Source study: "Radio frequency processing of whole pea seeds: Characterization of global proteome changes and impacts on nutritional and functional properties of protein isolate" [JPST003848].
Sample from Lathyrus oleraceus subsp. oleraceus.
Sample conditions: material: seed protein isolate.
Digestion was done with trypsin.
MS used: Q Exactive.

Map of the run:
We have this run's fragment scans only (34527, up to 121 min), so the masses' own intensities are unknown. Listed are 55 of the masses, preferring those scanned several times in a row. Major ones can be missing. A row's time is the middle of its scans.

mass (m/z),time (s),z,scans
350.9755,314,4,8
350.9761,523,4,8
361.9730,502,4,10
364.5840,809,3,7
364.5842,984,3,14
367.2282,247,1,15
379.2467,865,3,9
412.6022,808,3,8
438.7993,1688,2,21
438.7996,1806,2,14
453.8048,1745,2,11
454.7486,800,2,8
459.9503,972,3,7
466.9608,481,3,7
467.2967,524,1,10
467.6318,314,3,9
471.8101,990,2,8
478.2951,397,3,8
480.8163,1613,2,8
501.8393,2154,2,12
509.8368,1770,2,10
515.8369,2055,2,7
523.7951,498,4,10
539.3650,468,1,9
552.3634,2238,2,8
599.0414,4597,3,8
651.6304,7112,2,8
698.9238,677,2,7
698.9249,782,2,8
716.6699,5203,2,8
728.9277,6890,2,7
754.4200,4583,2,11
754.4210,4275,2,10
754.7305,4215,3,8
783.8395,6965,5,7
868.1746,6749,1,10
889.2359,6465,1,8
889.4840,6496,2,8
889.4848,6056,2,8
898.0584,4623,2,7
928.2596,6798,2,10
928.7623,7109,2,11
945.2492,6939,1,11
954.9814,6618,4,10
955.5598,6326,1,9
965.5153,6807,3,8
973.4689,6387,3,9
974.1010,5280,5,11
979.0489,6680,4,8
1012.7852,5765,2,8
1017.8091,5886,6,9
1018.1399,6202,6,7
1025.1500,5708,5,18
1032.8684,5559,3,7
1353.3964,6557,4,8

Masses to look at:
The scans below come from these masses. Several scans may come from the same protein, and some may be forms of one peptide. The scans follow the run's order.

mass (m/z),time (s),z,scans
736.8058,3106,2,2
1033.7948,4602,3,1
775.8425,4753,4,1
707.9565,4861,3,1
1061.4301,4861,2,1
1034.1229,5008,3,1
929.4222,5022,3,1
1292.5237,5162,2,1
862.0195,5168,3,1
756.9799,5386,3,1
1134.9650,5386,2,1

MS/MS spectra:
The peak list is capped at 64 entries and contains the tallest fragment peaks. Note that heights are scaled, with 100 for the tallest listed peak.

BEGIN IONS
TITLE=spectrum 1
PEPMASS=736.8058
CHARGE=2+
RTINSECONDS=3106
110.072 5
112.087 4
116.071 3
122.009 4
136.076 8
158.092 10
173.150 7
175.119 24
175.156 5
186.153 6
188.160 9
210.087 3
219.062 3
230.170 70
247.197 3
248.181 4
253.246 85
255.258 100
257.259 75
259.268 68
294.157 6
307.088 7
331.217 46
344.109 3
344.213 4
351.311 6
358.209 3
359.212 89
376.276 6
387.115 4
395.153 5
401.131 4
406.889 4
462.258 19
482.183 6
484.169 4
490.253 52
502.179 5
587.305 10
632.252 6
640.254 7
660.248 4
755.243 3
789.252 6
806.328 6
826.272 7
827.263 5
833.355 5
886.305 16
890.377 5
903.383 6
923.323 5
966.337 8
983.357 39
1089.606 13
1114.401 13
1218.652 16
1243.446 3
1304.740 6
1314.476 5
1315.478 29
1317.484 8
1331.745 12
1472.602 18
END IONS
Interpreted peaks: 175.119 = y(1), 395.153 = y(3), 482.183 = y(4), 640.254 = y(6), 789.252 = y(7), 886.305 = y(8), 983.357 = y(9), 1114.401 = y(10), 359.212 = b(1), 490.253 = b(2), 587.305 = b(3), 833.355 = b(5), 890.377 = b(6), 158.092 = y(1)-NH3, 307.088 = y(2)-NH3, 966.337 = y(9)-NH3, 331.217 = a(1), 462.258 = a(2), 1472.602 = precursor, 344.109 = int PPC[+45.9877], 401.131 = int PPC[+45.9877]G, 502.179 = int PPC[+45.9877]GT, 112.087 = immonium R-NH3, 230.170 = intact tag
Likeliest peptide: [+229.1629]-EMPPC[+45.9877]GTSAC[+45.9877]R
Chance of being right: 0.90

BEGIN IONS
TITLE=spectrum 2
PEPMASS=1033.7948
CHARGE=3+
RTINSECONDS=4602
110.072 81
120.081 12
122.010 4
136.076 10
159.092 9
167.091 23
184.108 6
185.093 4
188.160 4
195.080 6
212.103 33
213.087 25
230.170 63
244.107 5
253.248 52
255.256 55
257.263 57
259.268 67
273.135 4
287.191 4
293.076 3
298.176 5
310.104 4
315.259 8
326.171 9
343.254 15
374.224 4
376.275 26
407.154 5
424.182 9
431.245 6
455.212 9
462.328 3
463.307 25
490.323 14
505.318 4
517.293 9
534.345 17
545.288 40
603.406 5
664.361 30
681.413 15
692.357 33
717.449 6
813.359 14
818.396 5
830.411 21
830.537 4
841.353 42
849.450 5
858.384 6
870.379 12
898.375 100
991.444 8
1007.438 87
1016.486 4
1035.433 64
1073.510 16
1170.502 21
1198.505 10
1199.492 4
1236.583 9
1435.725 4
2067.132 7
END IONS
Interpreted peaks: 376.275 = y(1), 463.307 = y(2), 534.345 = y(3), 681.413 = y(4), 830.411 = y(5), 1016.486 = y(6), 1073.510 = y(7), 1236.583 = y(8), 287.191 = b(1), 374.224 = b(2), 431.245 = b(3), 545.288 = b(4), 692.357 = b(5), 841.353 = b(6), 898.375 = b(7), 1035.433 = b(8), 1198.505 = b(9), 517.293 = a(4), 664.361 = a(5), 813.359 = a(6), 870.379 = a(7), 1007.438 = a(8), 1170.502 = a(9), 184.108 = int PN-CO, 185.093 = int PD-CO, 212.103 = int PN, 213.087 = int PD, 244.107 = int GW, 326.171 = int PDI, 424.182 = int PNPD, 455.212 = int PDIE, 110.072 = immonium H, 120.081 = immonium F, 136.076 = immonium Y, 159.092 = immonium W, 230.170 = intact tag
Likeliest peptide: [+229.1629]-GSGNFC[+45.9877]GHYPNPDIEYGWC[+45.9877]FASK[+229.1629]
Chance of being right: 0.90

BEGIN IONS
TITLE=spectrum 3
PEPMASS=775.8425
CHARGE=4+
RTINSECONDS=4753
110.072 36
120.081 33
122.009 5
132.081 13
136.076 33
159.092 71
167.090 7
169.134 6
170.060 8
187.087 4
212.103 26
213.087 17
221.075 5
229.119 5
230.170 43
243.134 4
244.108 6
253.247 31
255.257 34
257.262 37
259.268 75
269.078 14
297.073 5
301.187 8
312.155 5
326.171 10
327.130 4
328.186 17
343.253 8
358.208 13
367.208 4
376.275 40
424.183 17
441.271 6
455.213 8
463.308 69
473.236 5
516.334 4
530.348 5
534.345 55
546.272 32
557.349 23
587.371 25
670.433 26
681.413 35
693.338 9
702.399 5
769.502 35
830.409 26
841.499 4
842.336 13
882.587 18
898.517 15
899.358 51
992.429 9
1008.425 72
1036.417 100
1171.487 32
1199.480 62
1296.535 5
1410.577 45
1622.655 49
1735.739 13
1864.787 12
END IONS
Against scan 2, the neutral mass is about 0.98 Da heavier. The peaks in common include scan 2's y(1), y(2), y(3), y(4) and y(5). Shifted by that mass: scan 2's b(4) to 546.272, b(5) to 693.338, b(6) to 842.336, b(7) to 899.358, b(8) to 1036.417.
Interpreted peaks: 376.275 = y(1), 463.308 = y(2), 534.345 = y(3), 681.413 = y(4), 830.409 = y(5), 546.272 = b(4), 693.338 = b(5), 842.336 = b(6), 899.358 = b(7), 1036.417 = b(8), 1199.480 = b(9), 1296.535 = b(10), 1410.577 = b(11), 1622.655 = b(13), 1735.739 = b(14), 1864.787 = b(15), 516.334 = y(3)-H2O, 1008.425 = a(8), 1171.487 = a(9), 212.103 = int PN, 213.087 = int PD, 229.119 = int DI, 243.134 = int IE, 244.108 = int GW, 269.078 = int FC[+45.9877]-CO, 297.073 = int FC[+45.9877], 326.171 = int PDI, 327.130 = int NPD, 424.183 = int PNPD, 455.213 = int PDIE, 110.072 = immonium H, 120.081 = immonium F, 136.076 = immonium Y, 159.092 = immonium W, 230.170 = intact tag
Likeliest peptide: [+229.1629]-GSGN[+0.9840]FC[+45.9877]GHYPNPDIEYGWC[+45.9877]FASK[+229.1629]
Chance of being right: 0.85
Competing matches: other, probability 0.15

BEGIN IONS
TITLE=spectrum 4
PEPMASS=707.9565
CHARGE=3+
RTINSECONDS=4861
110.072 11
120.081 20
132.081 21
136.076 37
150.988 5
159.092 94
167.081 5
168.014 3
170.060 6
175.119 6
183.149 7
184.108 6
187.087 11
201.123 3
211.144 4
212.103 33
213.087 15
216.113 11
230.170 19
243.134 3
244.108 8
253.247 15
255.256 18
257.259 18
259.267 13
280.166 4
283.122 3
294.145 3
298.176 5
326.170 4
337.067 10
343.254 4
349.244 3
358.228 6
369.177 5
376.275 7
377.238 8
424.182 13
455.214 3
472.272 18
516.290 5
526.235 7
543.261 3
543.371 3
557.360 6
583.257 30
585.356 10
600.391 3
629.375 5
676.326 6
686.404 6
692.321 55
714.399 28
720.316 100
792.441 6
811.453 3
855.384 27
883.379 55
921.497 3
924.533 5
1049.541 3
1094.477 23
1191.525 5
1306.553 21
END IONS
Interpreted peaks: 168.014 = y(1), 377.238 = b(1), 526.235 = b(2), 583.257 = b(3), 720.316 = b(4), 883.379 = b(5), 1094.477 = b(7), 1191.525 = b(8), 1306.553 = b(9), 349.244 = a(1), 692.321 = a(4), 855.384 = a(5), 184.108 = int PN-CO, 212.103 = int PN, 213.087 = int PD, 216.113 = int GW-CO, 243.134 = int IE, 244.108 = int GW, 326.170 = int PDI, 424.182 = int PNPD, 455.214 = int PDIE, 110.072 = immonium H, 120.081 = immonium F, 136.076 = immonium Y, 159.092 = immonium W, 230.170 = intact tag
Likeliest peptide: [+229.1629]-FC[+45.9877]GHYPNPDIEYGWC[+45.9877]
Chance of being right: 0.90

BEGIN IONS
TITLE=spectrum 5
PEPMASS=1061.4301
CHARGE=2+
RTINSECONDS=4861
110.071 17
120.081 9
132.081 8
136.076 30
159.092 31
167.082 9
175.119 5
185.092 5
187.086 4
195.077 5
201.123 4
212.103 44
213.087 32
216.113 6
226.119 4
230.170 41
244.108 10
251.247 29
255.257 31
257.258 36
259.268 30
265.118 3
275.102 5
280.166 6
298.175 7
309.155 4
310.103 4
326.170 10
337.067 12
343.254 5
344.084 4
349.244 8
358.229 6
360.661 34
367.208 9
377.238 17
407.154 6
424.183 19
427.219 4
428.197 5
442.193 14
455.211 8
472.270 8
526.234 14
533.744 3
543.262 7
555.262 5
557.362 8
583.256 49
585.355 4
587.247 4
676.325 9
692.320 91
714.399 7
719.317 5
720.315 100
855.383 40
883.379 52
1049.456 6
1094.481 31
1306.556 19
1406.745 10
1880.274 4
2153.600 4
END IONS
Same neutral mass as scan 4, at another charge and at about the same time. The peaks in common include scan 4's b(1), b(2), b(3), b(4), b(5), b(7) and b(9).
Interpreted peaks: 377.238 = b(1), 526.234 = b(2), 583.256 = b(3), 720.315 = b(4), 883.379 = b(5), 1094.481 = b(7), 1306.556 = b(9), 349.244 = a(1), 555.262 = a(3), 692.320 = a(4), 855.383 = a(5), 309.155 = int PNP, 326.170 = int PDI, 344.084 = int C[+45.9877]GH, 424.183 = int PNPD, 455.211 = int PDIE, 110.071 = immonium H, 120.081 = immonium F, 136.076 = immonium Y, 159.092 = immonium W, 230.170 = intact tag
Likeliest peptide: [+229.1629]-FC[+45.9877]GHYPNPDIEYGWC[+45.9877]
Chance of being right: 0.65
Competing matches: other, probability 0.35

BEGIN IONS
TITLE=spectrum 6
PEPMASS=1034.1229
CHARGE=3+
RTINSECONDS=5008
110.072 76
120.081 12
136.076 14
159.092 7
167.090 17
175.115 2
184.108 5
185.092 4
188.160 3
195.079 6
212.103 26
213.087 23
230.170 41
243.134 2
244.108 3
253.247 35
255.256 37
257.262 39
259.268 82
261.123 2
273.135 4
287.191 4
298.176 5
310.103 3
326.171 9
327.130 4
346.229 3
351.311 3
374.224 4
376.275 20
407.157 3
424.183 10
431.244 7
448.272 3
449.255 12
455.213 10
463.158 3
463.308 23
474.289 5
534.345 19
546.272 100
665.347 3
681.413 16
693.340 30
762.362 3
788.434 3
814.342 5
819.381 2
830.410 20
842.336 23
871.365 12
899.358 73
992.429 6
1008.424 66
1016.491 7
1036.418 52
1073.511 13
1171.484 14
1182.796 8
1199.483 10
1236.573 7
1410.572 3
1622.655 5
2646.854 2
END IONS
The same neutral mass as scan 3, in a different charge state, but 4 min later. The peaks in common include that scan's b(9), b(11), b(13), y(1), y(2), y(3), y(4) and y(5).
Interpreted peaks: 376.275 = y(1), 463.308 = y(2), 534.345 = y(3), 681.413 = y(4), 830.410 = y(5), 1016.491 = y(6), 1073.511 = y(7), 1236.573 = y(8), 287.191 = b(1), 374.224 = b(2), 431.244 = b(3), 546.272 = b(4), 693.340 = b(5), 842.336 = b(6), 899.358 = b(7), 1036.418 = b(8), 1199.483 = b(9), 1410.572 = b(11), 1622.655 = b(13), 346.229 = a(2), 665.347 = a(5), 814.342 = a(6), 871.365 = a(7), 1008.424 = a(8), 1171.484 = a(9), 184.108 = int PN-CO, 185.092 = int PD-CO, 212.103 = int PN, 213.087 = int PD, 243.134 = int IE, 244.108 = int GW, 261.123 = int YP, 326.171 = int PDI, 327.130 = int NPD, 407.157 = int SGN[+0.9840]F, 424.183 = int PNPD, 455.213 = int PDIE, 110.072 = immonium H, 120.081 = immonium F, 136.076 = immonium Y, 159.092 = immonium W, 230.170 = intact tag
Likeliest peptide: [+229.1629]-GSGN[+0.9840]FC[+45.9877]GHYPNPDIEYGWC[+45.9877]FASK[+229.1629]
Chance of being right: 0.90

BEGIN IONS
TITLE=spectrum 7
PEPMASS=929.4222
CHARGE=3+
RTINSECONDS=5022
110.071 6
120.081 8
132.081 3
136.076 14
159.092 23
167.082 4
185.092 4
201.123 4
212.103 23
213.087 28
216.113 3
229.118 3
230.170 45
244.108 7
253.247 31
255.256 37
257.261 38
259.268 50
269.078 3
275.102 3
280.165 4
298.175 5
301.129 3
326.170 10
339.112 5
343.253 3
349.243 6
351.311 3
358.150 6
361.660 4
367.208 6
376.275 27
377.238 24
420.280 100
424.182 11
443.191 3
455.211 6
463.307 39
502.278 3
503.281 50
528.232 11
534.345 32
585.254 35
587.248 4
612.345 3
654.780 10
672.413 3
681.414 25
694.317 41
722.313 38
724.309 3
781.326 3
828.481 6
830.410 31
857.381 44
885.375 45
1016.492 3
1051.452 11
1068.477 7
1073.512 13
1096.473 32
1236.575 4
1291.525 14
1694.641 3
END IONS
Interpreted peaks: 376.275 = y(1), 463.307 = y(2), 534.345 = y(3), 681.414 = y(4), 830.410 = y(5), 1016.492 = y(6), 1073.512 = y(7), 1236.575 = y(8), 377.238 = b(1), 528.232 = b(2), 585.254 = b(3), 722.313 = b(4), 361.660 = b(4)++, 885.375 = b(5), 443.191 = b(5)++, 1096.473 = b(7), 654.780 = b(9)++, 857.381 = b(12)++, 1291.525 = b(9)-NH3, 349.243 = a(1), 694.317 = a(4), 1068.477 = a(7), 185.092 = int PD-CO, 201.123 = int DI-CO, 212.103 = int PN, 213.087 = int PD, 216.113 = int GW-CO, 229.118 = int DI, 244.108 = int GW, 301.129 = int HY, 326.170 = int PDI, 358.150 = int GHY, 424.182 = int PNPD, 455.211 = int PDIE, 110.071 = immonium H, 120.081 = immonium F, 136.076 = immonium Y, 159.092 = immonium W, 230.170 = intact tag
Likeliest peptide: [+229.1629]-FC[+47.9847]GHYPNPDIEYGWC[+45.9877]FASK[+229.1629]
Chance of being right: 0.40
Competing matches: other, probability 0.60

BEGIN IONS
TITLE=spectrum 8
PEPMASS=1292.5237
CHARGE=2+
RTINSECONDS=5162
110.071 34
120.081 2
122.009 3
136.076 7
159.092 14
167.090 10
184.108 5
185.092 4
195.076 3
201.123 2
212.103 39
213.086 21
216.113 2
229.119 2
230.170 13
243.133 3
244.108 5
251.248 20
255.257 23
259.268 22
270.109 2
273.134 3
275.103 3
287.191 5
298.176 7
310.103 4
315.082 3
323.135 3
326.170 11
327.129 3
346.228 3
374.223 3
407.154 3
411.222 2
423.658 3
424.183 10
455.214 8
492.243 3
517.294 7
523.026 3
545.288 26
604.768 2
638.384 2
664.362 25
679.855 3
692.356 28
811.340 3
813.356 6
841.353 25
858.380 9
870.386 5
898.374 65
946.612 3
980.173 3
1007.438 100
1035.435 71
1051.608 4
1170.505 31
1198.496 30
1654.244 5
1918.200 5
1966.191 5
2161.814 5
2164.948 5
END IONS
Compared with scan 2, this peptide measures about 515.33 Da lighter. Shared peaks include that scan's b(1), b(2), b(4), b(5), b(6), b(7), b(8) and b(9). Moved by the same mass: scan 2's y(5) to 315.082 (y(2) here).
Interpreted peaks: 315.082 = y(2), 287.191 = b(1), 374.223 = b(2), 545.288 = b(4), 692.356 = b(5), 841.353 = b(6), 898.374 = b(7), 1035.435 = b(8), 1198.496 = b(9), 811.340 = b(13)++, 346.228 = a(2), 517.294 = a(4), 664.362 = a(5), 813.356 = a(6), 1007.438 = a(8), 1170.505 = a(9), 184.108 = int PN-CO, 185.092 = int PD-CO, 201.123 = int DI-CO, 212.103 = int PN, 213.086 = int PD, 216.113 = int GW-CO, 229.119 = int DI, 243.133 = int IE, 244.108 = int GW, 326.170 = int PDI, 327.129 = int NPD, 424.183 = int PNPD, 455.214 = int PDIE, 110.071 = immonium H, 120.081 = immonium F, 136.076 = immonium Y, 159.092 = immonium W, 230.170 = intact tag
Likeliest peptide: [+229.1629]-GSGNFC[+45.9877]GHYPNPDIEYGWC[+45.9877]F
Chance of being right: 0.90

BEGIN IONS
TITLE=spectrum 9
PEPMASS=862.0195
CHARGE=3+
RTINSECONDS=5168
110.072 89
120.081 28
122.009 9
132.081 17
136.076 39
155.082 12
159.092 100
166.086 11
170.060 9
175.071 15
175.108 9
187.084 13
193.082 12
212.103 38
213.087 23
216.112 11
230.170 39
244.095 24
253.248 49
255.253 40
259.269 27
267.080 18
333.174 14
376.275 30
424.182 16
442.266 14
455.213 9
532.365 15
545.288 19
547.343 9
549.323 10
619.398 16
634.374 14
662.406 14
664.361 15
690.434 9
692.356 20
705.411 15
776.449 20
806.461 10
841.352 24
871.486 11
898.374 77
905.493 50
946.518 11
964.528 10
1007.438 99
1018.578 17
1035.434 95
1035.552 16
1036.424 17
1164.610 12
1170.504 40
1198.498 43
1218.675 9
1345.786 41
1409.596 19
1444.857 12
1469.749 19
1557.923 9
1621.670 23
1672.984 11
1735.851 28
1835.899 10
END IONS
Same neutral mass as scan 8, in a different charge state and at about the same time. Recurring here: that scan's b(4), b(5), b(6), b(7), b(8) and b(9).
Interpreted peaks: 166.086 = y(1), 545.288 = b(4), 692.356 = b(5), 841.352 = b(6), 898.374 = b(7), 1035.434 = b(8), 1198.498 = b(9), 1409.596 = b(11), 1621.670 = b(13), 664.361 = a(5), 1007.438 = a(8), 1170.504 = a(9), 424.182 = int PNPD, 455.213 = int PDIE, 110.072 = immonium H, 120.081 = immonium F, 136.076 = immonium Y, 159.092 = immonium W, 230.170 = intact tag
Likeliest peptide: [+229.1629]-GSGNFC[+45.9877]GHYPNPDIEYGWC[+45.9877]F
Chance of being right: 0.90

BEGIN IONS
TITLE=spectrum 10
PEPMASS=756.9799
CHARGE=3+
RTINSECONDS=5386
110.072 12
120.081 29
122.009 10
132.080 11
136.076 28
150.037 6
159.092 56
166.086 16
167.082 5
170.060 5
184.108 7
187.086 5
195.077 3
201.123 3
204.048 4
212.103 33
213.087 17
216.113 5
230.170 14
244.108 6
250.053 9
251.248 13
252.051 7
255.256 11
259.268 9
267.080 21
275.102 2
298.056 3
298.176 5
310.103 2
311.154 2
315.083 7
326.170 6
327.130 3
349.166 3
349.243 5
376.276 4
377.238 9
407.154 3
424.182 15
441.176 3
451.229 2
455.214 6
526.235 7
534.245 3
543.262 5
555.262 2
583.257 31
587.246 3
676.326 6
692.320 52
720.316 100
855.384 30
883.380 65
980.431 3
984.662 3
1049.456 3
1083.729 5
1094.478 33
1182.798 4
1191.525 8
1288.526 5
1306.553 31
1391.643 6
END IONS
Relative to scan 4, this peptide measures about 147.07 Da heavier. Shared peaks include scan 4's b(1), b(2), b(3), b(4), b(5), b(7), b(8) and b(9). Shifted by that mass: scan 4's y(1) to 315.083 (y(2) here).
Interpreted peaks: 166.086 = y(1), 315.083 = y(2), 377.238 = b(1), 526.235 = b(2), 583.257 = b(3), 720.316 = b(4), 883.380 = b(5), 980.431 = b(6), 1094.478 = b(7), 1191.525 = b(8), 1306.553 = b(9), 349.243 = a(1), 555.262 = a(3), 692.320 = a(4), 855.384 = a(5), 184.108 = int PN-CO, 212.103 = int PN, 213.087 = int PD, 216.113 = int GW-CO, 244.108 = int GW, 326.170 = int PDI, 327.130 = int NPD, 424.182 = int PNPD, 455.214 = int PDIE, 110.072 = immonium H, 120.081 = immonium F, 136.076 = immonium Y, 159.092 = immonium W, 230.170 = intact tag
Likeliest peptide: [+229.1629]-FC[+45.9877]GHYPNPDIEYGWC[+45.9877]F
Chance of being right: 0.90

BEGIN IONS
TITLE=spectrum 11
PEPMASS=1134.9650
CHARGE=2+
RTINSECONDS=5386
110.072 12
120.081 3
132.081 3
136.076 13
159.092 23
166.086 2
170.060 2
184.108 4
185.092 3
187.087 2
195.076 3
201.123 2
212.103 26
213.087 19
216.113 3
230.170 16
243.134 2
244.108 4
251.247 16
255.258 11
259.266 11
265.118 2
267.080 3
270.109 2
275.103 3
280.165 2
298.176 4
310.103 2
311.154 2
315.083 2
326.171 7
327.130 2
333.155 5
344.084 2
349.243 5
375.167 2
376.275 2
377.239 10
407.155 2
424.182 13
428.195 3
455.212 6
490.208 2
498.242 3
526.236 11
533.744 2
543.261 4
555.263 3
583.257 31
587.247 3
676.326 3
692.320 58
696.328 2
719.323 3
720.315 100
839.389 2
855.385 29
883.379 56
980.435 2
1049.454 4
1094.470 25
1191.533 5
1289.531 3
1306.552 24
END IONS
The same neutral mass as scan 10, in a different charge state and at about the same time. Recurring here: scan 10's b(4), b(5), b(6), b(7), b(8), b(9), y(1) and y(2).
Interpreted peaks: 166.086 = y(1), 315.083 = y(2), 377.239 = b(1), 526.236 = b(2), 583.257 = b(3), 720.315 = b(4), 883.379 = b(5), 980.435 = b(6), 1094.470 = b(7), 1191.533 = b(8), 1306.552 = b(9), 1289.531 = b(9)-NH3, 349.243 = a(1), 498.242 = a(2), 555.263 = a(3), 692.320 = a(4), 855.385 = a(5), 184.108 = int PN-CO, 185.092 = int PD-CO, 212.103 = int PN, 213.087 = int PD, 216.113 = int GW-CO, 243.134 = int IE, 244.108 = int GW, 326.171 = int PDI, 327.130 = int NPD, 344.084 = int C[+45.9877]GH, 375.167 = int YPN, 424.182 = int PNPD, 455.212 = int PDIE, 110.072 = immonium H, 120.081 = immonium F, 136.076 = immonium Y, 159.092 = immonium W, 230.170 = intact tag
Likeliest peptide: [+229.1629]-FC[+45.9877]GHYPNPDIEYGWC[+45.9877]F
Chance of being right: 0.90

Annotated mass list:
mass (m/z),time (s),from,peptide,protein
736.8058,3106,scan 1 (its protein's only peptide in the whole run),[+229.1629]-EMPPC[+45.9877]GTSAC[+45.9877]R,Albumin-1 A (P62926) (rests on one peptide)
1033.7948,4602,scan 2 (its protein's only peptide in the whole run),[+229.1629]-GSGNFC[+45.9877]GHYPNPDIEYGWC[+45.9877]FASK[+229.1629],Albumin-1 A (P62926) (rests on one peptide)
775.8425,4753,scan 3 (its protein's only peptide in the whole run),[+229.1629]-GSGN[+0.9840]FC[+45.9877]GHYPNPDIEYGWC[+45.9877]FASK[+229.1629],Albumin-1 A (P62926) (rests on one peptide)
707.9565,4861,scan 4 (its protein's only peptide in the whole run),[+229.1629]-FC[+45.9877]GHYPNPDIEYGWC[+45.9877],Albumin-1 A (P62926) (rests on one peptide)
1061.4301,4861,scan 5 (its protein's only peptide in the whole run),[+229.1629]-FC[+45.9877]GHYPNPDIEYGWC[+45.9877] (uncertain),"Albumin-1 A (P62926), if the peptide is right (rests on one peptide)"
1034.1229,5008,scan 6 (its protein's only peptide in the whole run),[+229.1629]-GSGN[+0.9840]FC[+45.9877]GHYPNPDIEYGWC[+45.9877]FASK[+229.1629],Albumin-1 A (P62926) (rests on one peptide)
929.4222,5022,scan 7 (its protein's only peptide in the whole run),[+229.1629]-FC[+47.9847]GHYPNPDIEYGWC[+45.9877]FASK[+229.1629] (only a guess),"Albumin-1 A (P62926), if the peptide is right (rests on one peptide)"
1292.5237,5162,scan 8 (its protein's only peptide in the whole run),[+229.1629]-GSGNFC[+45.9877]GHYPNPDIEYGWC[+45.9877]F,Albumin-1 A (P62926) (rests on one peptide)
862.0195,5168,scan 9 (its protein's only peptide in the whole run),[+229.1629]-GSGNFC[+45.9877]GHYPNPDIEYGWC[+45.9877]F,Albumin-1 A (P62926) (rests on one peptide)
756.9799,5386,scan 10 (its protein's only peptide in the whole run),[+229.1629]-FC[+45.9877]GHYPNPDIEYGWC[+45.9877]F,Albumin-1 A (P62926) (rests on one peptide)
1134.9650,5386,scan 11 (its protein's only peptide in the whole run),[+229.1629]-FC[+45.9877]GHYPNPDIEYGWC[+45.9877]F,Albumin-1 A (P62926) (rests on one peptide)

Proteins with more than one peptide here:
- Scans 1, 2, 3, 4, 6, 8, 9, 10 and 11: 5 peptides of Albumin-1 A (P62926). These scans cover residues 37-47 and 86-108 of its 130 residues. Scans 5 and 7 may belong here too.